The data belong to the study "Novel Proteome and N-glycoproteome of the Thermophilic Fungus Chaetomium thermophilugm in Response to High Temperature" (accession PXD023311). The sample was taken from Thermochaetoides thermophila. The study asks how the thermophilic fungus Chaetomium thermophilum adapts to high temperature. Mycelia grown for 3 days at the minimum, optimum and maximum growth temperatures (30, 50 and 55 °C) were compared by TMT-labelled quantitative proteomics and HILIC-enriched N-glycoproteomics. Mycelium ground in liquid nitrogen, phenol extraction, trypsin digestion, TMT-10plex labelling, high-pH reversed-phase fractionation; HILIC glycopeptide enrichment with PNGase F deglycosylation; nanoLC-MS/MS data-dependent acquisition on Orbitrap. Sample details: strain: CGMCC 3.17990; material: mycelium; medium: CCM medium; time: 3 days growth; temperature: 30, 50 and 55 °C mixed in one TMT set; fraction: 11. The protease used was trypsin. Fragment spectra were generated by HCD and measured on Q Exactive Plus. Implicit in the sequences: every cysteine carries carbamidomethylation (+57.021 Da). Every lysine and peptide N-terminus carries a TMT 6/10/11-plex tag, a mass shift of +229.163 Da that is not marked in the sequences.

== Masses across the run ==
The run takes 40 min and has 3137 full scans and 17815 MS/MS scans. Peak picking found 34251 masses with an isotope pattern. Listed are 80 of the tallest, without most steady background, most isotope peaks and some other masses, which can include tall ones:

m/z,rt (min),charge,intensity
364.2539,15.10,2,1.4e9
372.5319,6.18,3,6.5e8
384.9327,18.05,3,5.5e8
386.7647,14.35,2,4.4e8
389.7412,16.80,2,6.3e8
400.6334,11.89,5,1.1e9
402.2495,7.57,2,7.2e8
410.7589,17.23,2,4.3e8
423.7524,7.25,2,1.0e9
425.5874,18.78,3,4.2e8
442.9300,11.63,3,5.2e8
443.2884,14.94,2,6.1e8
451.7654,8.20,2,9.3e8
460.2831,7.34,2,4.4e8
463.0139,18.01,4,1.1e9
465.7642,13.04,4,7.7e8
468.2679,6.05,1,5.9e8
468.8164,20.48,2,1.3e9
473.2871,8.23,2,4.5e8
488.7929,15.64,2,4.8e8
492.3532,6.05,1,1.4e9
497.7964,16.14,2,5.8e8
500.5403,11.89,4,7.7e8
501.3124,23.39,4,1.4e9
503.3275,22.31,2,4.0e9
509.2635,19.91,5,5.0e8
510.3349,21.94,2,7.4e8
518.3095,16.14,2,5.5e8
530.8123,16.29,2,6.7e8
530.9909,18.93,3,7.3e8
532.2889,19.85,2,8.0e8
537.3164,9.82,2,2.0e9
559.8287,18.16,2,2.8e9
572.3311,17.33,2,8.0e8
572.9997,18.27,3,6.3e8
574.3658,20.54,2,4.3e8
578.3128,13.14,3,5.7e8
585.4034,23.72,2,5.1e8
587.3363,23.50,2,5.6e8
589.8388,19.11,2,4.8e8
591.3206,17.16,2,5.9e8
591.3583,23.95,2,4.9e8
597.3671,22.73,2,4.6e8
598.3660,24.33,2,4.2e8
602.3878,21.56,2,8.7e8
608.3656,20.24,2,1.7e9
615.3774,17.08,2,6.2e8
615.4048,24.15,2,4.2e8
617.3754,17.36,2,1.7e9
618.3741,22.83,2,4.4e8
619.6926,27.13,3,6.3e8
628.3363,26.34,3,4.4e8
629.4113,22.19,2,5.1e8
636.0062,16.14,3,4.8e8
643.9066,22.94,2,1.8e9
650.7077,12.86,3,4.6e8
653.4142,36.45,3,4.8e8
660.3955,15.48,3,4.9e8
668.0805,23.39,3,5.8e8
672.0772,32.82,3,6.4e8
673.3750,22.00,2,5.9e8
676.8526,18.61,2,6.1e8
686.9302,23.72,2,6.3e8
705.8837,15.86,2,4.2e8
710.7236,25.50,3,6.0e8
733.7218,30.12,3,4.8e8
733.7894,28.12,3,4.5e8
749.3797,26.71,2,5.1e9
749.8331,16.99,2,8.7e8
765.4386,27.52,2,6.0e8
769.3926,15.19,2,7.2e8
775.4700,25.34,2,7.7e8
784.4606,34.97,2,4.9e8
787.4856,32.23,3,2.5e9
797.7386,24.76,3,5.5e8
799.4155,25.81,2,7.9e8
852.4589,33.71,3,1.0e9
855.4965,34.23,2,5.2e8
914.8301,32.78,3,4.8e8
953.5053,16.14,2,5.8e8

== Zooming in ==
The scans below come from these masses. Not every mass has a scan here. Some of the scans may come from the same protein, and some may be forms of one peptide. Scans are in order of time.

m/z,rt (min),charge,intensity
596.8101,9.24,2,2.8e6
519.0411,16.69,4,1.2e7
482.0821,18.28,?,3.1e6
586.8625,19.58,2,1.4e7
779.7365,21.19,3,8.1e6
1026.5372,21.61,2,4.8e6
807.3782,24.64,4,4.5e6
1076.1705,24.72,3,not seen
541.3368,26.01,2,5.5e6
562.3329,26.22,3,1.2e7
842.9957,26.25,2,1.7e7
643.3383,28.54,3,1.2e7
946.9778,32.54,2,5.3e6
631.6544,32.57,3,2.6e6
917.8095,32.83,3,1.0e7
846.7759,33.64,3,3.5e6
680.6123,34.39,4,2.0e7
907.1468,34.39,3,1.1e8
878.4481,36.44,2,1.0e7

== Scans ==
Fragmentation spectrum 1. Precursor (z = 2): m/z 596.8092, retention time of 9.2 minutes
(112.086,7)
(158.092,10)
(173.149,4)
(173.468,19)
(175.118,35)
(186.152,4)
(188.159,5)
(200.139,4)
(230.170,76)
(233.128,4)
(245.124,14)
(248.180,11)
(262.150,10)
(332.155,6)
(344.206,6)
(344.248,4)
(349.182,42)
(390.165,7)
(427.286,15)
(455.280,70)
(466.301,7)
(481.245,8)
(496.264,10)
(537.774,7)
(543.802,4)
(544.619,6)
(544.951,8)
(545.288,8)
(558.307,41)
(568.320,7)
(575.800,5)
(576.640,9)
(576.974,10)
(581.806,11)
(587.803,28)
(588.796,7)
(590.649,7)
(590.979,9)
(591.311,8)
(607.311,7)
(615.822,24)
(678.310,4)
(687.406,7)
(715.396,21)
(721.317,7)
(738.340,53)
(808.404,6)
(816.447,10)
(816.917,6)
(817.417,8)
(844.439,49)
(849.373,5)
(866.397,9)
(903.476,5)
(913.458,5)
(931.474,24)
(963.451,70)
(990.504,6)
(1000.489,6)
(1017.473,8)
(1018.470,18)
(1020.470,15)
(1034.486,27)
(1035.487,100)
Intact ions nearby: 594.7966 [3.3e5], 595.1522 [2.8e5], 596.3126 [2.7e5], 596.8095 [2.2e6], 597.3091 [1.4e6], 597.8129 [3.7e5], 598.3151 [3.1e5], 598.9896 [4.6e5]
Putative IDs: {"PQPYESSR": "firm, 99%"}
Source protein: Peroxin 22-like protein (CTHT_0007180, G0RYM1, Chaetomium thermophilum)
Ions assigned:
(112.086,7) R-NH3 immonium
(158.092,10) y1-NH3
(173.149,4) ?
(173.468,19) ?
(175.118,35) y1
(186.152,4) ?
(188.159,5) ?
(200.139,4) ?
(230.170,76) cleaved tag
(233.128,4) ?
(245.124,14) y2-NH3
(248.180,11) ?
(262.150,10) y2
(332.155,6) y3-NH3
(344.206,6) ?
(344.248,4) ?
(349.182,42) y3
(390.165,7) internal-PYE
(427.286,15) a2
(455.280,70) b2
(466.301,7) ?
(481.245,8) ?
(496.264,10) ?
(537.774,7) ?
(543.802,4) ?
(544.619,6) ?
(544.951,8) ?
(545.288,8) ?
(558.307,41) ?
(568.320,7) ?
(575.800,5) ?
(576.640,9) ?
(576.974,10) ?
(581.806,11) ?
(587.803,28) p-H2O^2
(588.796,7) ?
(590.649,7) ?
(590.979,9) ?
(591.311,8) ?
(607.311,7) ?
(615.822,24) ?
(678.310,4) ?
(687.406,7) ?
(715.396,21) b4
(721.317,7) y6-NH3
(738.340,53) y6
(808.404,6) ?
(816.447,10) a5
(816.917,6) ?
(817.417,8) ?
(844.439,49) b5
(849.373,5) y7-NH3
(866.397,9) y7
(903.476,5) a6
(913.458,5) b6-H2O
(931.474,24) b6
(963.451,70) ?
(990.504,6) ?
(1000.489,6) b7-H2O
(1017.473,8) ?
(1018.470,18) ?
(1020.470,15) ?
(1034.486,27) ?
(1035.487,100) ?

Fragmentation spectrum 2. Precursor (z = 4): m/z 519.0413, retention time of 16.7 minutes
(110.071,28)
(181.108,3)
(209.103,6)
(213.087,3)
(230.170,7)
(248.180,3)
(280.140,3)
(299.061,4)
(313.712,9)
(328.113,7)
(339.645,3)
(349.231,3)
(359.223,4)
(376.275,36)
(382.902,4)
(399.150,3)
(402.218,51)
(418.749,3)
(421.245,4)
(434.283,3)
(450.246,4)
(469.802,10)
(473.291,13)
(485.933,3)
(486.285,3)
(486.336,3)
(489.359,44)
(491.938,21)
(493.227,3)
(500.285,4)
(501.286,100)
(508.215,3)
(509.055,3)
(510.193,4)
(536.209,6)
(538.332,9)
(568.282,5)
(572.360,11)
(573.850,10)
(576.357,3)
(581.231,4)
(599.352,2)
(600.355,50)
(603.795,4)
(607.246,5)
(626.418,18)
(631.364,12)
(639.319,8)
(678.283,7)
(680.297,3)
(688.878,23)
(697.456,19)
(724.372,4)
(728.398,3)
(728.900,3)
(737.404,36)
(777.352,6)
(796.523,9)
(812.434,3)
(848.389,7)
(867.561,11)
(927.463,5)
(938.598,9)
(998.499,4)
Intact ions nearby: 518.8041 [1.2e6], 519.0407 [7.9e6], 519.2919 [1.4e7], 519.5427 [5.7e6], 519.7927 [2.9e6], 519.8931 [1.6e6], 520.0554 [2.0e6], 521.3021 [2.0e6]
Putative IDs: {"GDVVPN(+0.98)DAHAAVAHLK": "firm, 99%"}
Source protein: Tubulin alpha chain (CTHT_0015250, G0S1Y1, Chaetomium thermophilum)
Ions assigned:
(110.071,28) H immonium
(181.108,3) internal-AH-CO
(209.103,6) internal-AH
(213.087,3) internal-PN(+0.98)
(230.170,7) cleaved tag
(248.180,3) ?
(280.140,3) internal-AHA
(299.061,4) ?
(313.712,9) y3^2
(328.113,7) internal-PN(+0.98)D
(339.645,3) ?
(349.231,3) y4^2
(359.223,4) y8^3
(376.275,36) y1
(382.902,4) y9^3
(399.150,3) internal-PN(+0.98)DA
(402.218,51) b2
(418.749,3) ?
(421.245,4) y10^3
(434.283,3) y6^2
(450.246,4) ?
(469.802,10) y7^2
(473.291,13) a3
(485.933,3) ?
(486.285,3) ?
(486.336,3) ?
(489.359,44) y2
(491.938,21) y12^3
(493.227,3) ?
(500.285,4) ?
(501.286,100) b3
(508.215,3) ?
(509.055,3) ?
(510.193,4) ?
(536.209,6) internal-PN(+0.98)DAH
(538.332,9) y8^2
(568.282,5) b9^2
(572.360,11) a4
(573.850,10) y9^2
(576.357,3) ?
(581.231,4) ?
(599.352,2) ?
(600.355,50) b4
(603.795,4) b10^2
(607.246,5) internal-PN(+0.98)DAHA
(626.418,18) y3
(631.364,12) y10^2
(639.319,8) b11^2
(678.283,7) ?
(680.297,3) ?
(688.878,23) y11^2
(697.456,19) y4
(724.372,4) b13^2
(728.398,3) y12-H2O^2
(728.900,3) y12-H2O^2+i
(737.404,36) y12^2
(777.352,6) ?
(796.523,9) y5
(812.434,3) b6
(848.389,7) ?
(867.561,11) y6
(927.463,5) b7
(938.598,9) y7
(998.499,4) b8

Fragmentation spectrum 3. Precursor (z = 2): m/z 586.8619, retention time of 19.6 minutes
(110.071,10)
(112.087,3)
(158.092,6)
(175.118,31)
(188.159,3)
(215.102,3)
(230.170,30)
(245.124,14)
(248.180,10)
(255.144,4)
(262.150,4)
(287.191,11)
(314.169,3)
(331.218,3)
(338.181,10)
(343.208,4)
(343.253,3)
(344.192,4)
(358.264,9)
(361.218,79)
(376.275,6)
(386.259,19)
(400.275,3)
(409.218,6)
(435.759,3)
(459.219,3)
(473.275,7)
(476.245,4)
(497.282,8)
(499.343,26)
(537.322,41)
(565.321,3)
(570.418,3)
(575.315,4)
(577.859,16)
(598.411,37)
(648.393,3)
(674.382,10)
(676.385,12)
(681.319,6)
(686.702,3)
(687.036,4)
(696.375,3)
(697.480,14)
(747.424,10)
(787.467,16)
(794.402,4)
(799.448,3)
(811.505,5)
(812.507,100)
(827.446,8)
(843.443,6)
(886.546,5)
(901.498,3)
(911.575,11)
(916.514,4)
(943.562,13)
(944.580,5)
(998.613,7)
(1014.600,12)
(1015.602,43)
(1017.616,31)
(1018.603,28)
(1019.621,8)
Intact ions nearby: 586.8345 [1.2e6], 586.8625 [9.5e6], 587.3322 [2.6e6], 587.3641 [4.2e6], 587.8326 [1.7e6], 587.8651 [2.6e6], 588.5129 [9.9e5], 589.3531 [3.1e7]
Putative IDs: {"GVIVVDVSR": "firm, 99%"}
Source protein: Peroxin 22-like protein (CTHT_0007180, G0RYM1, Chaetomium thermophilum)
Ions assigned:
(110.071,10) ?
(112.087,3) R-NH3 immonium
(158.092,6) y1-NH3
(175.118,31) y1
(188.159,3) ?
(215.102,3) internal-VD
(230.170,30) cleaved tag
(245.124,14) y2-NH3
(248.180,10) ?
(255.144,4) ?
(262.150,4) y2
(287.191,11) b1
(314.169,3) internal-VVD
(331.218,3) ?
(338.181,10) ?
(343.208,4) y3-H2O
(343.253,3) ?
(344.192,4) y3-NH3
(358.264,9) a2
(361.218,79) y3
(376.275,6) ?
(386.259,19) b2
(400.275,3) ?
(409.218,6) ?
(435.759,3) ?
(459.219,3) y4-NH3
(473.275,7) ?
(476.245,4) y4
(497.282,8) ?
(499.343,26) b3
(537.322,41) ?
(565.321,3) ?
(570.418,3) a4
(575.315,4) y5
(577.859,16) p-H2O^2
(598.411,37) b4
(648.393,3) ?
(674.382,10) y6
(676.385,12) ?
(681.319,6) ?
(686.702,3) ?
(687.036,4) ?
(696.375,3) ?
(697.480,14) b5
(747.424,10) ?
(787.467,16) y7
(794.402,4) ?
(799.448,3) ?
(811.505,5) ?
(812.507,100) b6
(827.446,8) ?
(843.443,6) ?
(886.546,5) ?
(901.498,3) ?
(911.575,11) b7
(916.514,4) ?
(943.562,13) ?
(944.580,5) ?
(998.613,7) b8
(1014.600,12) ?
(1015.602,43) ?
(1017.616,31) ?
(1018.603,28) ?
(1019.621,8) ?

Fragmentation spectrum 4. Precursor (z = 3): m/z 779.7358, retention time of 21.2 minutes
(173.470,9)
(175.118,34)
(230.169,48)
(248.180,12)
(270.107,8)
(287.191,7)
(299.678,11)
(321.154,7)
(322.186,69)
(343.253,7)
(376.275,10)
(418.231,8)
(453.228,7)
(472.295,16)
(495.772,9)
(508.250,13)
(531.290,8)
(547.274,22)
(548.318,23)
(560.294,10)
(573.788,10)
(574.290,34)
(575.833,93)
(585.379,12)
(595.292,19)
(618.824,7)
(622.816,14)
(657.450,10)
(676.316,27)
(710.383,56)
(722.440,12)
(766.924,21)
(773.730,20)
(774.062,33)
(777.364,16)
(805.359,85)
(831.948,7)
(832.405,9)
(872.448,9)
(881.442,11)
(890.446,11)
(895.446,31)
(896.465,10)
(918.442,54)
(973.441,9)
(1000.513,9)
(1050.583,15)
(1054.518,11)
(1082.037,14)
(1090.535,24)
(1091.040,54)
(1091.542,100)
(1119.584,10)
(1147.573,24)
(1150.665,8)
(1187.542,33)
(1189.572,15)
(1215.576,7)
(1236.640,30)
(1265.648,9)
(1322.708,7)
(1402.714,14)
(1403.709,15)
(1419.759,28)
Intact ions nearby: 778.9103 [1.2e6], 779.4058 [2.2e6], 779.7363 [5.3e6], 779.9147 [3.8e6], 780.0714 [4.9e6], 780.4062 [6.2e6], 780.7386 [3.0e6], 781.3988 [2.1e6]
Putative IDs: {"GMEEELPGDMNKPIYR": "firm, 99%"}
Source protein: Large ribosomal subunit protein mL38 (CTHT_0028920, G0S7V2, Chaetomium thermophilum)
Ions assigned:
(173.470,9) ?
(175.118,34) y1
(230.169,48) cleaved tag
(248.180,12) ?
(270.107,8) internal-PGD
(287.191,7) b1
(299.678,11) ?
(321.154,7) y2-NH3
(322.186,69) ?
(343.253,7) ?
(376.275,10) ?
(418.231,8) b2
(453.228,7) ?
(472.295,16) ?
(495.772,9) ?
(508.250,13) ?
(531.290,8) y4-NH3
(547.274,22) b3
(548.318,23) y4
(560.294,10) ?
(573.788,10) ?
(574.290,34) ?
(575.833,93) y7^2
(585.379,12) ?
(595.292,19) ?
(618.824,7) ?
(622.816,14) ?
(657.450,10) ?
(676.316,27) b4
(710.383,56) y10^2
(722.440,12) ?
(766.924,21) y11^2
(773.730,20) p-H2O^3
(774.062,33) p-NH3^3
(777.364,16) a5
(805.359,85) b5
(831.948,7) ?
(832.405,9) ?
(872.448,9) internal-PGDMNK
(881.442,11) ?
(890.446,11) a6
(895.446,31) b12^2
(896.465,10) ?
(918.442,54) b6
(973.441,9) ?
(1000.513,9) b14^2
(1050.583,15) ?
(1054.518,11) ?
(1082.037,14) b15^2
(1090.535,24) ?
(1091.040,54) ?
(1091.542,100) ?
(1119.584,10) ?
(1147.573,24) ?
(1150.665,8) y7
(1187.542,33) b9
(1189.572,15) ?
(1215.576,7) ?
(1236.640,30) ?
(1265.648,9) ?
(1322.708,7) y9
(1402.714,14) ?
(1403.709,15) ?
(1419.759,28) y10

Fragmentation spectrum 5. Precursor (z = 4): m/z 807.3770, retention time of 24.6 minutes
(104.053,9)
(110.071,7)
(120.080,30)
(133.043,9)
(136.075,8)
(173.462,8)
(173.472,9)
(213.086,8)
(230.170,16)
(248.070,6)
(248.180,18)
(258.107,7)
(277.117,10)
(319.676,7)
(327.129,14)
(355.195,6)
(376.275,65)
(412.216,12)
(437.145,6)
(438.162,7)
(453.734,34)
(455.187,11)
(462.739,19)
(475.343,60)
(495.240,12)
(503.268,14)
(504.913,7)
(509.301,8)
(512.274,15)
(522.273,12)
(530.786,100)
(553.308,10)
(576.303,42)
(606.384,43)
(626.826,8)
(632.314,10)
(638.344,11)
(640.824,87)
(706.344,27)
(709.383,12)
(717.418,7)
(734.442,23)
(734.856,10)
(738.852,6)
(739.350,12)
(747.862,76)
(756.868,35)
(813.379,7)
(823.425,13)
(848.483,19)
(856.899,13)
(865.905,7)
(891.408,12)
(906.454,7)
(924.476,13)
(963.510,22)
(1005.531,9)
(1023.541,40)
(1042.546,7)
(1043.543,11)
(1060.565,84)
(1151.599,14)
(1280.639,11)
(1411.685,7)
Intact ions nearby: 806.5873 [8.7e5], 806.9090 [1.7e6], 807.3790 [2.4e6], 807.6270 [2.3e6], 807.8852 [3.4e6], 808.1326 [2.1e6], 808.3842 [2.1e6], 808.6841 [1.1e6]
Putative IDs: {"AAHEANTVQEMTMSCFEPN(+0.98)NQMVK": "good, 95%", "AAHEANTVQEMTMSCFEPNN(+0.98)QMVK": "speculative, 5%"}
Source protein: Tubulin alpha chain (CTHT_0015250, G0S1Y1, Chaetomium thermophilum)
Ions assigned (best match):
(104.053,9) M immonium
(110.071,7) H immonium
(120.080,30) F immonium
(133.043,9) C(cam) immonium
(136.075,8) ?
(173.462,8) ?
(173.472,9) ?
(213.086,8) internal-PN(+0.98)
(230.170,16) cleaved tag
(248.070,6) internal-SC
(248.180,18) ?
(258.107,7) internal-QE
(277.117,10) internal-FE
(319.676,7) b4^2
(327.129,14) internal-PN(+0.98)N
(355.195,6) b5^2
(376.275,65) y1
(412.216,12) b6^2
(437.145,6) internal-CFE
(438.162,7) ?
(453.734,34) b7-H2O^2
(455.187,11) internal-PN(+0.98)NQ
(462.739,19) b7^2
(475.343,60) y2
(495.240,12) ?
(503.268,14) b8-H2O^2
(504.913,7) ?
(509.301,8) b3
(512.274,15) b8^2
(522.273,12) y7-NH3^2
(530.786,100) y7^2
(553.308,10) ?
(576.303,42) b9^2
(606.384,43) y3
(626.826,8) ?
(632.314,10) b10-NH3^2
(638.344,11) b4
(640.824,87) b10^2
(706.344,27) b11^2
(709.383,12) b5
(717.418,7) y4-NH3
(734.442,23) y4
(734.856,10) ?
(738.852,6) ?
(739.350,12) ?
(747.862,76) b12-H2O^2
(756.868,35) b12^2
(813.379,7) b13-H2O^2
(823.425,13) b6
(848.483,19) y5
(856.899,13) b14-H2O^2
(865.905,7) b14^2
(891.408,12) ?
(906.454,7) b7-H2O
(924.476,13) b7
(963.510,22) y6
(1005.531,9) b8-H2O
(1023.541,40) b8
(1042.546,7) ?
(1043.543,11) y7-NH3
(1060.565,84) y7
(1151.599,14) b9
(1280.639,11) b10
(1411.685,7) b11

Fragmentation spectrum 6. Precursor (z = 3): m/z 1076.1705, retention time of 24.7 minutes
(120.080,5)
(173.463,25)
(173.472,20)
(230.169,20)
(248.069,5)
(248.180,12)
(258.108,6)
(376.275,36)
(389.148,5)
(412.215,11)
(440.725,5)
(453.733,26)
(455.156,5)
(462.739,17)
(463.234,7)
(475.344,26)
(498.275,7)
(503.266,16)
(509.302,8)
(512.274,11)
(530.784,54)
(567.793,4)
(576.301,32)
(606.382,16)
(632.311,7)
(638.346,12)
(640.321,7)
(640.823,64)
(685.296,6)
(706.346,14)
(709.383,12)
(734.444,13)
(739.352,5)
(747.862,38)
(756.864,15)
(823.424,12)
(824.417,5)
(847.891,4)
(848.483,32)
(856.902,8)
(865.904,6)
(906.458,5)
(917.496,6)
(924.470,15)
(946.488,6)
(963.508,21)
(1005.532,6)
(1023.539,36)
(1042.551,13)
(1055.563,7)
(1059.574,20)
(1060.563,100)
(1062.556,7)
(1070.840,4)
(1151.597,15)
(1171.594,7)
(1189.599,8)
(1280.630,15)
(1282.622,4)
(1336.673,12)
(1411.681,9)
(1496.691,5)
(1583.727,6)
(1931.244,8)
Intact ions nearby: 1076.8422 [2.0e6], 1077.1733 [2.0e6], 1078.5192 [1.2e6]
The same neutral mass as scan 5, in a different charge state and at about the same time. Recurring here: that scan's y1, y2, y3, y4, y5, y6, y7 and y7^2.
Putative IDs: {"AAHEANTVQEMTMSCFEPN(+0.98)NQMVK": "good, 95%"}
Source protein: Tubulin alpha chain (CTHT_0015250, G0S1Y1, Chaetomium thermophilum)
Ions assigned:
(120.080,5) F immonium
(173.463,25) ?
(173.472,20) ?
(230.169,20) cleaved tag
(248.069,5) internal-SC
(248.180,12) ?
(258.108,6) internal-QE
(376.275,36) y1
(389.148,5) internal-QEM
(412.215,11) b6^2
(440.725,5) ?
(453.733,26) b7-H2O^2
(455.156,5) ?
(462.739,17) b7^2
(463.234,7) ?
(475.344,26) y2
(498.275,7) ?
(503.266,16) b8-H2O^2
(509.302,8) b3
(512.274,11) b8^2
(530.784,54) y7^2
(567.793,4) b9-NH3^2
(576.301,32) b9^2
(606.382,16) y3
(632.311,7) b10-NH3^2
(638.346,12) b4
(640.321,7) ?
(640.823,64) b10^2
(685.296,6) internal-PN(+0.98)NQMV
(706.346,14) b11^2
(709.383,12) b5
(734.444,13) y4
(739.352,5) ?
(747.862,38) b12-H2O^2
(756.864,15) b12^2
(823.424,12) b6
(824.417,5) ?
(847.891,4) ?
(848.483,32) y5
(856.902,8) b14-H2O^2
(865.904,6) b14^2
(906.458,5) b7-H2O
(917.496,6) ?
(924.470,15) b7
(946.488,6) y6-NH3
(963.508,21) y6
(1005.532,6) b8-H2O
(1023.539,36) b8
(1042.551,13) ?
(1055.563,7) ?
(1059.574,20) ?
(1060.563,100) y7
(1062.556,7) ?
(1070.840,4) ?
(1151.597,15) b9
(1171.594,7) y8-H2O
(1189.599,8) y8
(1280.630,15) b10
(1282.622,4) ?
(1336.673,12) y9
(1411.681,9) b11
(1496.691,5) y10
(1583.727,6) y11
(1931.244,8) ?

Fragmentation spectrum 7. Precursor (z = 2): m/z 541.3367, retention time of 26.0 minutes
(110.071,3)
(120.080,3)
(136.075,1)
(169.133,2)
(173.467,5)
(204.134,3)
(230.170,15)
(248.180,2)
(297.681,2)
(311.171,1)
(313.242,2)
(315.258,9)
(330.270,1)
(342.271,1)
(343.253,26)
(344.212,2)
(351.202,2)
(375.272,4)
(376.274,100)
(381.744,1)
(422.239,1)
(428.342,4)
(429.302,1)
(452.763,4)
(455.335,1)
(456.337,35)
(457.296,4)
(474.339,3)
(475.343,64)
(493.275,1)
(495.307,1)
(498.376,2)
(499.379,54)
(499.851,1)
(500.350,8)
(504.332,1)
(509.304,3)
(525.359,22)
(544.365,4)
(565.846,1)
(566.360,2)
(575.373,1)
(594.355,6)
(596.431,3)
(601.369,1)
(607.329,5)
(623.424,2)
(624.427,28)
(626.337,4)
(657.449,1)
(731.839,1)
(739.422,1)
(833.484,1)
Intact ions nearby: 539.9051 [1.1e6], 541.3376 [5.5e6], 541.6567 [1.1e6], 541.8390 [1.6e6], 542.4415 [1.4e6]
Putative IDs: no confident match

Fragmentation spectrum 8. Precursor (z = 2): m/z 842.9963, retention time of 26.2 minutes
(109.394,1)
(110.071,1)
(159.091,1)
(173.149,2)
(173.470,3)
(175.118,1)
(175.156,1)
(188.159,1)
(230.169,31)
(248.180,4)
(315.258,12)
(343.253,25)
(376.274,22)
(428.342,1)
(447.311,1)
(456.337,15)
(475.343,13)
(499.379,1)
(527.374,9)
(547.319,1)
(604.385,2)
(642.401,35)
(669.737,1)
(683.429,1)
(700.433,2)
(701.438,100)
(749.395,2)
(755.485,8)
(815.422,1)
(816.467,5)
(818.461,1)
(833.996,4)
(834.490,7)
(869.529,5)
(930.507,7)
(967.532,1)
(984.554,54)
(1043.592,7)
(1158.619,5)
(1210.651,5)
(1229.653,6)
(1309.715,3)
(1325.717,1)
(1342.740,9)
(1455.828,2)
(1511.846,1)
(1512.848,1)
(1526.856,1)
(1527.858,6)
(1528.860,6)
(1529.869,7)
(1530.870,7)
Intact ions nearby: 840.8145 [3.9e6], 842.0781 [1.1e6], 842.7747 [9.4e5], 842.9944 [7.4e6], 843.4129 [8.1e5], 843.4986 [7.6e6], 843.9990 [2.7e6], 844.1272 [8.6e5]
Putative IDs: {"ILADINDPEVK": "firm, 99%"}
Source protein: Large ribosomal subunit protein mL38 (CTHT_0028920, G0S7V2, Chaetomium thermophilum)
Ions assigned:
(109.394,1) ?
(110.071,1) ?
(159.091,1) ?
(173.149,2) ?
(173.470,3) ?
(175.118,1) ?
(175.156,1) ?
(188.159,1) ?
(230.169,31) cleaved tag
(248.180,4) ?
(315.258,12) a1
(343.253,25) b1
(376.274,22) y1
(428.342,1) a2
(447.311,1) ?
(456.337,15) b2
(475.343,13) y2
(499.379,1) a3
(527.374,9) b3
(547.319,1) ?
(604.385,2) y3
(642.401,35) b4
(669.737,1) ?
(683.429,1) y4-H2O
(700.433,2) ?
(701.438,100) y4
(749.395,2) ?
(755.485,8) b5
(815.422,1) ?
(816.467,5) y5
(818.461,1) ?
(833.996,4) p-H2O^2
(834.490,7) p-NH3^2
(869.529,5) b6
(930.507,7) y6
(967.532,1) b7-NH3
(984.554,54) b7
(1043.592,7) y7
(1158.619,5) y8
(1210.651,5) b9
(1229.653,6) y9
(1309.715,3) b10
(1325.717,1) y10-NH3
(1342.740,9) y10
(1455.828,2) ?
(1511.846,1) ?
(1512.848,1) ?
(1526.856,1) ?
(1527.858,6) ?
(1528.860,6) ?
(1529.869,7) ?
(1530.870,7) ?

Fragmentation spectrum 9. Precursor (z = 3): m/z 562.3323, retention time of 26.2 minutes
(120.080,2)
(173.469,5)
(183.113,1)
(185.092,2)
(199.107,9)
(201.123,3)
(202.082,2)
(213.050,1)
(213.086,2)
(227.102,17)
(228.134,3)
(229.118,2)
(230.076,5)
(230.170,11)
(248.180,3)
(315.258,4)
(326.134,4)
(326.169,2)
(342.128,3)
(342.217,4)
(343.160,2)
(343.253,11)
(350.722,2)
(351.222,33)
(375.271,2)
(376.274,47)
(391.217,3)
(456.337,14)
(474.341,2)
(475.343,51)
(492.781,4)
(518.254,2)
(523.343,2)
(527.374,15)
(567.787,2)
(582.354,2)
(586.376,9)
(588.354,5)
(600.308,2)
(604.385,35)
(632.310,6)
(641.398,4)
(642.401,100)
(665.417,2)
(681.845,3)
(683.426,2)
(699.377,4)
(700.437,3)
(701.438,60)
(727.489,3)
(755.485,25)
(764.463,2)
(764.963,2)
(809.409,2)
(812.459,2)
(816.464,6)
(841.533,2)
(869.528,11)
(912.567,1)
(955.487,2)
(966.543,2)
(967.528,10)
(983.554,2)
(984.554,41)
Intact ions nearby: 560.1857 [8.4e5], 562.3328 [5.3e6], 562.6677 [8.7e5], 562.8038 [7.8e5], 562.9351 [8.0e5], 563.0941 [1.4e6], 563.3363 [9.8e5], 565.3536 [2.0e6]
The same neutral mass as scan 8, at another charge and at about the same time. The peaks in common include scan 8's b5, b6, b7, y1, y2, y3, y4 and y5.
Putative IDs: {"ILADINDPEVK": "firm, 99%"}
Source protein: Large ribosomal subunit protein mL38 (CTHT_0028920, G0S7V2, Chaetomium thermophilum)
Ions assigned:
(120.080,2) ?
(173.469,5) ?
(183.113,1) ?
(185.092,2) internal-DP-CO
(199.107,9) internal-PE-CO
(201.123,3) internal-DI-CO
(202.082,2) internal-ND-CO
(213.050,1) ?
(213.086,2) internal-DP
(227.102,17) internal-PE
(228.134,3) internal-IN
(229.118,2) internal-DI
(230.076,5) internal-ND
(230.170,11) cleaved tag
(248.180,3) ?
(315.258,4) a1
(326.134,4) ?
(326.169,2) internal-PEV
(342.128,3) internal-DPE
(342.217,4) y4-H2O^2
(343.160,2) internal-DIN
(343.253,11) b1
(350.722,2) ?
(351.222,33) y4^2
(375.271,2) ?
(376.274,47) y1
(391.217,3) ?
(456.337,14) b2
(474.341,2) ?
(475.343,51) y2
(492.781,4) ?
(518.254,2) ?
(523.343,2) ?
(527.374,15) b3
(567.787,2) ?
(582.354,2) ?
(586.376,9) y3-H2O
(588.354,5) ?
(600.308,2) ?
(604.385,35) y3
(632.310,6) ?
(641.398,4) ?
(642.401,100) b4
(665.417,2) ?
(681.845,3) ?
(683.426,2) y4-H2O
(699.377,4) ?
(700.437,3) ?
(701.438,60) y4
(727.489,3) a5
(755.485,25) b5
(764.463,2) ?
(764.963,2) ?
(809.409,2) ?
(812.459,2) ?
(816.464,6) y5
(841.533,2) a6
(869.528,11) b6
(912.567,1) ?
(955.487,2) ?
(966.543,2) b7-H2O
(967.528,10) b7-NH3
(983.554,2) ?
(984.554,41) b7

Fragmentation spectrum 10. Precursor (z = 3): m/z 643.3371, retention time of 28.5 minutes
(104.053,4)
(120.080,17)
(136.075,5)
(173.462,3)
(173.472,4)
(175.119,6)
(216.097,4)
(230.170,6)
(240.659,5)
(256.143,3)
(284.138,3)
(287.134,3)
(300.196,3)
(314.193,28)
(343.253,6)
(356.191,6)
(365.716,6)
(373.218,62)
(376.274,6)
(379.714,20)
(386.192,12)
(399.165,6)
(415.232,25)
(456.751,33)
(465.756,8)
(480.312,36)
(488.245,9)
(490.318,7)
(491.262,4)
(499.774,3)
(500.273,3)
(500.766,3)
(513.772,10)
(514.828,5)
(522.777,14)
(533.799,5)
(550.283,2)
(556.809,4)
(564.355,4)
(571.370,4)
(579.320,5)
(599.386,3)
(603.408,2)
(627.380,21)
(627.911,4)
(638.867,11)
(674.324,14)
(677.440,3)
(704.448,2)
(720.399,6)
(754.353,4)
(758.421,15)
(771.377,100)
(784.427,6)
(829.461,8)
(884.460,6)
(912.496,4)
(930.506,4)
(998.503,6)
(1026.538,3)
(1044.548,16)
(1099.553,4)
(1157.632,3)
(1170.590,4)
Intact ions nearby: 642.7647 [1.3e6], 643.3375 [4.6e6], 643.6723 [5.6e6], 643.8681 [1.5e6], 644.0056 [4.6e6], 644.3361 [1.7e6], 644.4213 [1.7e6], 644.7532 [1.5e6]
Putative IDs: {"LHFMATNIPWDPTR": "firm, 99%"}
Source protein: Large ribosomal subunit protein mL38 (CTHT_0028920, G0S7V2, Chaetomium thermophilum)
Ions assigned:
(104.053,4) M immonium
(120.080,17) F immonium
(136.075,5) ?
(173.462,3) ?
(173.472,4) ?
(175.119,6) y1
(216.097,4) internal-TN
(230.170,6) cleaved tag
(240.659,5) b2^2
(256.143,3) internal-PW-CO
(284.138,3) internal-PW
(287.134,3) internal-ATN
(300.196,3) ?
(314.193,28) b3^2
(343.253,6) b1
(356.191,6) y3-NH3
(365.716,6) ?
(373.218,62) y3
(376.274,6) ?
(379.714,20) b4^2
(386.192,12) y6^2
(399.165,6) internal-PWD
(415.232,25) b5^2
(456.751,33) b6-H2O^2
(465.756,8) b6^2
(480.312,36) b2
(488.245,9) y4
(490.318,7) ?
(491.262,4) ?
(499.774,3) ?
(500.273,3) ?
(500.766,3) ?
(513.772,10) b7-H2O^2
(514.828,5) ?
(522.777,14) b7^2
(533.799,5) ?
(550.283,2) y9^2
(556.809,4) ?
(564.355,4) ?
(571.370,4) ?
(579.320,5) b8^2
(599.386,3) a3
(603.408,2) ?
(627.380,21) b3
(627.911,4) ?
(638.867,11) ?
(674.324,14) y5
(677.440,3) ?
(704.448,2) ?
(720.399,6) ?
(754.353,4) y6-NH3
(758.421,15) b4
(771.377,100) y6
(784.427,6) ?
(829.461,8) b5
(884.460,6) y7
(912.496,4) b6-H2O
(930.506,4) b6
(998.503,6) y8
(1026.538,3) b7-H2O
(1044.548,16) b7
(1099.553,4) y9
(1157.632,3) b8
(1170.590,4) y10

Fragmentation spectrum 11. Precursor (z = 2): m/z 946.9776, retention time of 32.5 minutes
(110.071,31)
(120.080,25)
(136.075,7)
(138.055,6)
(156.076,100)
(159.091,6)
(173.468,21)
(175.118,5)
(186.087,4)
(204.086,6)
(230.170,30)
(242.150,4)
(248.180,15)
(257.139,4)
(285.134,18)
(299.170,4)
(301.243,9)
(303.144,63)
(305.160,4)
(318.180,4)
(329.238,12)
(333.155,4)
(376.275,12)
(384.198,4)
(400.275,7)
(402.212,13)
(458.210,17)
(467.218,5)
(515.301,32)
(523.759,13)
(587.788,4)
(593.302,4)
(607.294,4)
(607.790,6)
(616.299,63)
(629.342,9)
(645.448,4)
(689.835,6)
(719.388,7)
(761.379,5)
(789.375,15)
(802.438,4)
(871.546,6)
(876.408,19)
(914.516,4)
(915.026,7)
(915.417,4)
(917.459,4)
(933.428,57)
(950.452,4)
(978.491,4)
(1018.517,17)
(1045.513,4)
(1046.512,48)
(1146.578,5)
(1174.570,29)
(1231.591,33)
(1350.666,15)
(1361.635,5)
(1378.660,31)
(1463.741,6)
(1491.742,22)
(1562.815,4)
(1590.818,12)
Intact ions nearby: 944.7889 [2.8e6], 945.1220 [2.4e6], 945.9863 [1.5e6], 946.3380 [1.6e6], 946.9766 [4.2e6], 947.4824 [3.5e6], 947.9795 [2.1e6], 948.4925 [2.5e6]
Putative IDs: {"VADNCSGLQGFLVFH": "firm, 99%"}
Source protein: Tubulin alpha chain (CTHT_0015250, G0S1Y1, Chaetomium thermophilum)
Ions assigned:
(110.071,31) H immonium
(120.080,25) F immonium
(136.075,7) ?
(138.055,6) ?
(156.076,100) y1
(159.091,6) ?
(173.468,21) ?
(175.118,5) ?
(186.087,4) internal-QG
(204.086,6) ?
(230.170,30) cleaved tag
(242.150,4) internal-LQ
(248.180,15) ?
(257.139,4) ?
(285.134,18) y2-H2O
(299.170,4) internal-GLQ
(301.243,9) a1
(303.144,63) y2
(305.160,4) ?
(318.180,4) internal-GFL
(329.238,12) b1
(333.155,4) internal-QGF
(376.275,12) ?
(384.198,4) ?
(400.275,7) b2
(402.212,13) y3
(458.210,17) ?
(467.218,5) ?
(515.301,32) b3
(523.759,13) ?
(587.788,4) ?
(593.302,4) ?
(607.294,4) ?
(607.790,6) ?
(616.299,63) ?
(629.342,9) b4
(645.448,4) ?
(689.835,6) y12^2
(719.388,7) y6
(761.379,5) a5
(789.375,15) b5
(802.438,4) ?
(871.546,6) ?
(876.408,19) b6
(914.516,4) ?
(915.026,7) ?
(915.417,4) b7-H2O
(917.459,4) ?
(933.428,57) b7
(950.452,4) ?
(978.491,4) ?
(1018.517,17) a8
(1045.513,4) ?
(1046.512,48) b8
(1146.578,5) a9
(1174.570,29) b9
(1231.591,33) b10
(1350.666,15) a11
(1361.635,5) b11-NH3
(1378.660,31) b11
(1463.741,6) a12
(1491.742,22) b12
(1562.815,4) a13
(1590.818,12) b13

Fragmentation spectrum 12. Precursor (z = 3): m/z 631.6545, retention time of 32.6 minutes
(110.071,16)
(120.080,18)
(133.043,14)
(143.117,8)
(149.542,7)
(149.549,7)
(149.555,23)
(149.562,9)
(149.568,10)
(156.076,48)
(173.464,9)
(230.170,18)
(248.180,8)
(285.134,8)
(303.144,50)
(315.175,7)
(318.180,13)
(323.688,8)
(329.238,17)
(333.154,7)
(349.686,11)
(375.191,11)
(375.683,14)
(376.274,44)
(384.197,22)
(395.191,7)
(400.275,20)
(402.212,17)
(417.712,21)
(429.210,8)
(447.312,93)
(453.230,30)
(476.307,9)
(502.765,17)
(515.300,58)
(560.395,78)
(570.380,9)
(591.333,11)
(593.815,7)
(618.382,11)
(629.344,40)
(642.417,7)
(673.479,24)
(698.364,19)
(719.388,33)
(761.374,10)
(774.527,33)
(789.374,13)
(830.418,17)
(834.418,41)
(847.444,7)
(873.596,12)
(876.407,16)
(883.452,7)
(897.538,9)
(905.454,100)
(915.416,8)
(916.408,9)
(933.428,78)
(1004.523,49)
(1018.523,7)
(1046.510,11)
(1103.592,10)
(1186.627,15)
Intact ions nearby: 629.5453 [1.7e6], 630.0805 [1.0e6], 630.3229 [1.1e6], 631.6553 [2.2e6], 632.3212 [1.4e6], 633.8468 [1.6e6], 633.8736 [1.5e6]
Same neutral mass as scan 11, at another charge and at about the same time. The peaks in common include that scan's b5, b6, b7, b8, y1, y2, y3 and y6.
Putative IDs: {"VADNCSGLQGFLVFH": "firm, 99%"}
Source protein: Tubulin alpha chain (CTHT_0015250, G0S1Y1, Chaetomium thermophilum)
Ions assigned:
(110.071,16) H immonium
(120.080,18) F immonium
(133.043,14) C(cam) immonium
(143.117,8) ?
(149.542,7) ?
(149.549,7) ?
(149.555,23) ?
(149.562,9) ?
(149.568,10) ?
(156.076,48) y1
(173.464,9) ?
(230.170,18) cleaved tag
(248.180,8) ?
(285.134,8) y2-H2O
(303.144,50) y2
(315.175,7) ?
(318.180,13) internal-GFL
(323.688,8) ?
(329.238,17) b1
(333.154,7) internal-QGF
(349.686,11) ?
(375.191,11) ?
(375.683,14) ?
(376.274,44) ?
(384.197,22) ?
(395.191,7) ?
(400.275,20) b2
(402.212,17) y3
(417.712,21) ?
(429.210,8) ?
(447.312,93) ?
(453.230,30) ?
(476.307,9) ?
(502.765,17) ?
(515.300,58) b3
(560.395,78) ?
(570.380,9) ?
(591.333,11) ?
(593.815,7) ?
(618.382,11) ?
(629.344,40) b4
(642.417,7) ?
(673.479,24) ?
(698.364,19) ?
(719.388,33) y6
(761.374,10) a5
(774.527,33) ?
(789.374,13) b5
(830.418,17) y7-NH3
(834.418,41) ?
(847.444,7) y7
(873.596,12) ?
(876.407,16) b6
(883.452,7) ?
(897.538,9) ?
(905.454,100) ?
(915.416,8) b7-H2O
(916.408,9) b7-NH3
(933.428,78) b7
(1004.523,49) ?
(1018.523,7) a8
(1046.510,11) b8
(1103.592,10) ?
(1186.627,15) ?

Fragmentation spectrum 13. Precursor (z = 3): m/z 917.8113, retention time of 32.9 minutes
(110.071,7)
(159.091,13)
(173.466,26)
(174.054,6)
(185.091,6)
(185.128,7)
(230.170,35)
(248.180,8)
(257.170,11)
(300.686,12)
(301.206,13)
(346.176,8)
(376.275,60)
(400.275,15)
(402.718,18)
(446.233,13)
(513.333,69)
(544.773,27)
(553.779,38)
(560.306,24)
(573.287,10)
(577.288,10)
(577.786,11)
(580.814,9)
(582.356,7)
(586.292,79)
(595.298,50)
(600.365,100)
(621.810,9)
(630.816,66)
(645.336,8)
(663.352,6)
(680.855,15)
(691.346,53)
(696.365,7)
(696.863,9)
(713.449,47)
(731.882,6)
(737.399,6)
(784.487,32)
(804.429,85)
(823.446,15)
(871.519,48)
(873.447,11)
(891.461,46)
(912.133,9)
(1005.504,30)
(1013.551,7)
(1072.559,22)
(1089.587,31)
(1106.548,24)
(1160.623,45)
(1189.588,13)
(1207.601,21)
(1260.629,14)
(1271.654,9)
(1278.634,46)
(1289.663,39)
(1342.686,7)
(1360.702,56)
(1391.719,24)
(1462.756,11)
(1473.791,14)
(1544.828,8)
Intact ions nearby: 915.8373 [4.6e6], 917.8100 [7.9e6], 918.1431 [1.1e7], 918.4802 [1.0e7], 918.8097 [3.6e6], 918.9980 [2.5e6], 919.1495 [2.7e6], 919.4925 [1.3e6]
Putative IDs: {"AVCMLSNTTAIAEAW(+31.99)SALSHK": "good, 90%"}
Source protein: Tubulin alpha chain (CTHT_0015250, G0S1Y1, Chaetomium thermophilum)
Ions assigned:
(110.071,7) H immonium
(159.091,13) W immonium
(173.466,26) ?
(174.054,6) ?
(185.091,6) ?
(185.128,7) internal-AI
(230.170,35) cleaved tag
(248.180,8) ?
(257.170,11) y2^2
(300.686,12) y3^2
(301.206,13) b1
(346.176,8) ?
(376.275,60) y1
(400.275,15) b2
(402.718,18) ?
(446.233,13) ?
(513.333,69) y2
(544.773,27) ?
(553.779,38) ?
(560.306,24) b3
(573.287,10) ?
(577.288,10) ?
(577.786,11) ?
(580.814,9) y8^2
(582.356,7) y3-H2O
(586.292,79) ?
(595.298,50) ?
(600.365,100) y3
(621.810,9) ?
(630.816,66) ?
(645.336,8) y9^2
(663.352,6) a4
(680.855,15) y10^2
(691.346,53) b4
(696.365,7) ?
(696.863,9) ?
(713.449,47) y4
(731.882,6) ?
(737.399,6) y11^2
(784.487,32) y5
(804.429,85) b5
(823.446,15) y13^2
(871.519,48) y6
(873.447,11) b6-H2O
(891.461,46) b6
(912.133,9) p-NH3^3
(1005.504,30) b7
(1013.551,7) ?
(1072.559,22) y7-NH3
(1089.587,31) y7
(1106.548,24) b8
(1160.623,45) y8
(1189.588,13) b9-H2O
(1207.601,21) b9
(1260.629,14) b10-H2O
(1271.654,9) y9-H2O
(1278.634,46) b10
(1289.663,39) y9
(1342.686,7) y10-H2O
(1360.702,56) y10
(1391.719,24) b11
(1462.756,11) b12
(1473.791,14) y11
(1544.828,8) y12

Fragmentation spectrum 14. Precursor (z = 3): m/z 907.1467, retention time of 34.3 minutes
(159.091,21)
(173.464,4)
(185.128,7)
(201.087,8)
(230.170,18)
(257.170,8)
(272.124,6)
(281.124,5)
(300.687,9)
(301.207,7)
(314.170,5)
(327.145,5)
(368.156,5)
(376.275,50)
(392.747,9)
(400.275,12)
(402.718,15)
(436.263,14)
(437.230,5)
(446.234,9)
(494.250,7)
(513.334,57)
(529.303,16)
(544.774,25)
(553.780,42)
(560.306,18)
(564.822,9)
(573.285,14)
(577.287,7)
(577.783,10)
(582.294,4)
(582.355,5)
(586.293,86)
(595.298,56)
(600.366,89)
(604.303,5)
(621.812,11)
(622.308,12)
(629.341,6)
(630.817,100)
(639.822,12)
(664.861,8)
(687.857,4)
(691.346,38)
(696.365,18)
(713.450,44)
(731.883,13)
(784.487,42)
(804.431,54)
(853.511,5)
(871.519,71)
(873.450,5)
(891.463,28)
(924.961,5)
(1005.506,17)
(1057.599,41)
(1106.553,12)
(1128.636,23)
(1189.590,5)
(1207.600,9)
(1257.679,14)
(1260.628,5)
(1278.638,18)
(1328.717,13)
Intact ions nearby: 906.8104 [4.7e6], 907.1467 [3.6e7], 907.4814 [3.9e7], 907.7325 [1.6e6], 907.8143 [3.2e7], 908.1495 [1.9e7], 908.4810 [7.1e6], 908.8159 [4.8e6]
Compared with scan 13, the neutral mass is about 31.99 Da lighter. Shared peaks include scan 13's y1, y2, y2^2, y3, y3^2, y4, y5 and y6. Shifted by that mass, divided by the ion's charge: that scan's y7 to 1057.599, y8 to 1128.636, y8^2 to 564.822, y9 to 1257.679, y9^2 to 629.341.
Putative IDs: {"AVCMLSNTTAIAEAWSALSHK": "firm, 99%"}
Source protein: Tubulin alpha chain (CTHT_0015250, G0S1Y1, Chaetomium thermophilum)
Ions assigned:
(159.091,21) W immonium
(173.464,4) ?
(185.128,7) internal-AI
(201.087,8) internal-AE
(230.170,18) cleaved tag
(257.170,8) y2^2
(272.124,6) internal-AEA
(281.124,5) ?
(300.687,9) y3^2
(301.207,7) b1
(314.170,5) internal-IAE
(327.145,5) ?
(368.156,5) ?
(376.275,50) y1
(392.747,9) y5^2
(400.275,12) b2
(402.718,15) ?
(436.263,14) y6^2
(437.230,5) ?
(446.234,9) ?
(494.250,7) ?
(513.334,57) y2
(529.303,16) y7^2
(544.774,25) ?
(553.780,42) ?
(560.306,18) b3
(564.822,9) y8^2
(573.285,14) ?
(577.287,7) ?
(577.783,10) ?
(582.294,4) ?
(582.355,5) y3-H2O
(586.293,86) ?
(595.298,56) ?
(600.366,89) y3
(604.303,5) ?
(621.812,11) ?
(622.308,12) ?
(629.341,6) y9^2
(630.817,100) ?
(639.822,12) ?
(664.861,8) y10^2
(687.857,4) ?
(691.346,38) b4
(696.365,18) ?
(713.450,44) y4
(731.883,13) ?
(784.487,42) y5
(804.431,54) b5
(853.511,5) y6-H2O
(871.519,71) y6
(873.450,5) b6-H2O
(891.463,28) b6
(924.961,5) ?
(1005.506,17) b7
(1057.599,41) y7
(1106.553,12) b8
(1128.636,23) y8
(1189.590,5) b9-H2O
(1207.600,9) b9
(1257.679,14) y9
(1260.628,5) b10-H2O
(1278.638,18) b10
(1328.717,13) y10

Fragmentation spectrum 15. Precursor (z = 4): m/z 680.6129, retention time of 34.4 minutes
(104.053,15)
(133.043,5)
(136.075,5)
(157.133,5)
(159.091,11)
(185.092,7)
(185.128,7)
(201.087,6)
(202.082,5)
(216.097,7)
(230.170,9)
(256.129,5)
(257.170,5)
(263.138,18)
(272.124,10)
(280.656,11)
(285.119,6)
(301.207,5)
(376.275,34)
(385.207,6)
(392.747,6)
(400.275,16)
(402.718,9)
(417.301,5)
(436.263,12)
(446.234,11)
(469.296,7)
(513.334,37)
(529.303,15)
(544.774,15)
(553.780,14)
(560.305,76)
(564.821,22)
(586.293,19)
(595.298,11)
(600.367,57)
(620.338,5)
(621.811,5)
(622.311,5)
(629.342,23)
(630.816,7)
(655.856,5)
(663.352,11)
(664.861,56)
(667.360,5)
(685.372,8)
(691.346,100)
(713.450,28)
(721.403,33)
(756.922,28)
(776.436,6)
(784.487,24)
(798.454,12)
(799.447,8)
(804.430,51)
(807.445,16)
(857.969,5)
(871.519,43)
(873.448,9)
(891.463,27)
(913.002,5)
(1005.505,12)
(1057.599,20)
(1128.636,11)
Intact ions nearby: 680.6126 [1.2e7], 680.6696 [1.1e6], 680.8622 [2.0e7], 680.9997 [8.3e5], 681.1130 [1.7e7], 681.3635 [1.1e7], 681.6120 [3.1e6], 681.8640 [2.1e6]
The same neutral mass as scan 14, at another charge and at about the same time. The peaks in common include scan 14's y6, y6^2, y7, y7^2, y8, y8^2, y9^2 and y10^2.
Putative IDs: {"AVCMLSNTTAIAEAWSALSHK": "firm, 99%"}
Source protein: Tubulin alpha chain (CTHT_0015250, G0S1Y1, Chaetomium thermophilum)
Ions assigned:
(104.053,15) M immonium
(133.043,5) C(cam) immonium
(136.075,5) ?
(157.133,5) internal-AI-CO
(159.091,11) W immonium
(185.092,7) ?
(185.128,7) internal-AI
(201.087,6) internal-AE
(202.082,5) internal-SN
(216.097,7) internal-NT
(230.170,9) cleaved tag
(256.129,5) ?
(257.170,5) y2^2
(263.138,18) ?
(272.124,10) internal-AEA
(280.656,11) ?
(285.119,6) ?
(301.207,5) b1
(376.275,34) y1
(385.207,6) internal-AIAE
(392.747,6) y5^2
(400.275,16) b2
(402.718,9) ?
(417.301,5) ?
(436.263,12) y6^2
(446.234,11) ?
(469.296,7) ?
(513.334,37) y2
(529.303,15) y7^2
(544.774,15) ?
(553.780,14) ?
(560.305,76) b3
(564.821,22) y8^2
(586.293,19) ?
(595.298,11) ?
(600.367,57) y3
(620.338,5) y9-H2O^2
(621.811,5) ?
(622.311,5) ?
(629.342,23) y9^2
(630.816,7) ?
(655.856,5) y10-H2O^2
(663.352,11) a4
(664.861,56) y10^2
(667.360,5) ?
(685.372,8) ?
(691.346,100) b4
(713.450,28) y4
(721.403,33) y11^2
(756.922,28) y12^2
(776.436,6) a5
(784.487,24) y5
(798.454,12) ?
(799.447,8) ?
(804.430,51) b5
(807.445,16) y13^2
(857.969,5) y14^2
(871.519,43) y6
(873.448,9) b6-H2O
(891.463,27) b6
(913.002,5) ?
(1005.505,12) b7
(1057.599,20) y7
(1128.636,11) y8

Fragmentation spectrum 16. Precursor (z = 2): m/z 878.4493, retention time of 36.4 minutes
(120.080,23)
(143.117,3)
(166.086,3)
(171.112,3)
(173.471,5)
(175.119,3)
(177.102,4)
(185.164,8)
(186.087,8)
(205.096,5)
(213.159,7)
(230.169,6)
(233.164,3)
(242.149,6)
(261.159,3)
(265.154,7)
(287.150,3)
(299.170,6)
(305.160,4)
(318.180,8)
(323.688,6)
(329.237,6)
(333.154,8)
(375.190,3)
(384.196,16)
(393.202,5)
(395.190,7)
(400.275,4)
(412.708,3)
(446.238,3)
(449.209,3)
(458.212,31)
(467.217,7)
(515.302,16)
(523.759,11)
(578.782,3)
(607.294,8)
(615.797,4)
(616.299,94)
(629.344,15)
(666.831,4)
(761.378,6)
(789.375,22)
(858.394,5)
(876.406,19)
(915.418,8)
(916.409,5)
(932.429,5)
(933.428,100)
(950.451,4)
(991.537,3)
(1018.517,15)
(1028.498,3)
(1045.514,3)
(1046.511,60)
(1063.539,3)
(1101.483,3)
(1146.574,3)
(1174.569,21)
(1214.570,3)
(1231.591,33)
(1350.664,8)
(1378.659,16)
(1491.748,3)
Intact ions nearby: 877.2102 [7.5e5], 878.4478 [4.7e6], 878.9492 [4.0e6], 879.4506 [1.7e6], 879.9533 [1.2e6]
Compared with scan 11, this peptide measures about 137.06 Da lighter. Shared peaks include scan 11's b5, b6, b7, b8, b9, b10, b11 and b12. Moved by the same mass: that scan's y2 to 166.086 (y1 here), y3 to 265.154 (y2 here).
Putative IDs: {"VADNCSGLQGFLVF": "firm, 99%"}
Source protein: Tubulin alpha chain (CTHT_0015250, G0S1Y1, Chaetomium thermophilum)
Ions assigned:
(120.080,23) F immonium
(143.117,3) internal-GL-CO
(166.086,3) y1
(171.112,3) internal-GL
(173.471,5) ?
(175.119,3) ?
(177.102,4) internal-GF-CO
(185.164,8) internal-LV-CO
(186.087,8) internal-QG
(205.096,5) internal-GF
(213.159,7) internal-LV
(230.169,6) cleaved tag
(233.164,3) internal-FL-CO
(242.149,6) internal-LQ
(261.159,3) internal-FL
(265.154,7) y2
(287.150,3) ?
(299.170,6) internal-GLQ
(305.160,4) ?
(318.180,8) internal-GFL
(323.688,6) ?
(329.237,6) b1
(333.154,8) internal-QGF
(375.190,3) ?
(384.196,16) ?
(393.202,5) ?
(395.190,7) ?
(400.275,4) b2
(412.708,3) ?
(446.238,3) internal-LQGF
(449.209,3) ?
(458.212,31) ?
(467.217,7) ?
(515.302,16) b3
(523.759,11) ?
(578.782,3) ?
(607.294,8) ?
(615.797,4) ?
(616.299,94) ?
(629.344,15) b4
(666.831,4) ?
(761.378,6) a5
(789.375,22) b5
(858.394,5) b6-H2O
(876.406,19) b6
(915.418,8) b7-H2O
(916.409,5) b7-NH3
(932.429,5) ?
(933.428,100) b7
(950.451,4) ?
(991.537,3) ?
(1018.517,15) a8
(1028.498,3) b8-H2O
(1045.514,3) ?
(1046.511,60) b8
(1063.539,3) ?
(1101.483,3) ?
(1146.574,3) a9
(1174.569,21) b9
(1214.570,3) b10-NH3
(1231.591,33) b10
(1350.664,8) a11
(1378.659,16) b11
(1491.748,3) b12

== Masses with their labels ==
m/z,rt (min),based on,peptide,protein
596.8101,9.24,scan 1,PQPYESSR,Peroxin 22-like protein (G0RYM1)
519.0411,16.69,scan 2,GDVVPN(+0.98)DAHAAVAHLK,Tubulin alpha chain (G0S1Y1)
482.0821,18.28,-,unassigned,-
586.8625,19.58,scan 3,GVIVVDVSR,Peroxin 22-like protein (G0RYM1)
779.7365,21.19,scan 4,GMEEELPGDMNKPIYR,Large ribosomal subunit protein mL38 (G0S7V2)
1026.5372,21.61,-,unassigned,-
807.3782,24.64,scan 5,AAHEANTVQEMTMSCFEPN(+0.98)NQMVK (site uncertain),Tubulin alpha chain (G0S1Y1)
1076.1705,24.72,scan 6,AAHEANTVQEMTMSCFEPN(+0.98)NQMVK,Tubulin alpha chain (G0S1Y1)
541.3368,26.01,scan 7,unassigned,-
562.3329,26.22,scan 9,ILADINDPEVK,Large ribosomal subunit protein mL38 (G0S7V2)
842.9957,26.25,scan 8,ILADINDPEVK,Large ribosomal subunit protein mL38 (G0S7V2)
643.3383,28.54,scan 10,LHFMATNIPWDPTR,Large ribosomal subunit protein mL38 (G0S7V2)
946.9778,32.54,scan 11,VADNCSGLQGFLVFH,Tubulin alpha chain (G0S1Y1)
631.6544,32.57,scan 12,VADNCSGLQGFLVFH,Tubulin alpha chain (G0S1Y1)
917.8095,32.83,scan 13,AVCMLSNTTAIAEAW(+31.99)SALSHK,Tubulin alpha chain (G0S1Y1)
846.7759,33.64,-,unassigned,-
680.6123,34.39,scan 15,AVCMLSNTTAIAEAWSALSHK,Tubulin alpha chain (G0S1Y1)
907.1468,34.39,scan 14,AVCMLSNTTAIAEAWSALSHK,Tubulin alpha chain (G0S1Y1)
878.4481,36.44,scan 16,VADNCSGLQGFLVF,Tubulin alpha chain (G0S1Y1)

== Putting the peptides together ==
- Scans 1 and 3: 2 peptides of Peroxin 22-like protein (CTHT_0007180, G0RYM1, Chaetomium thermophilum). These scans cover residues 2-9 and 388-396 of its 409 residues.
- Scans 2, 5, 6, 11, 12, 13, 14, 15 and 16: 5 peptides of Tubulin alpha chain (CTHT_0015250, G0S1Y1, Chaetomium thermophilum). These scans cover residues 125-139, 281-304, 321-336 and 374-394 of its 449 residues.
- Scans 4, 8, 9 and 10: 3 peptides of Large ribosomal subunit protein mL38 (CTHT_0028920, G0S7V2, Chaetomium thermophilum). These scans cover residues 181-191, 199-214 and 311-324 of its 499 residues.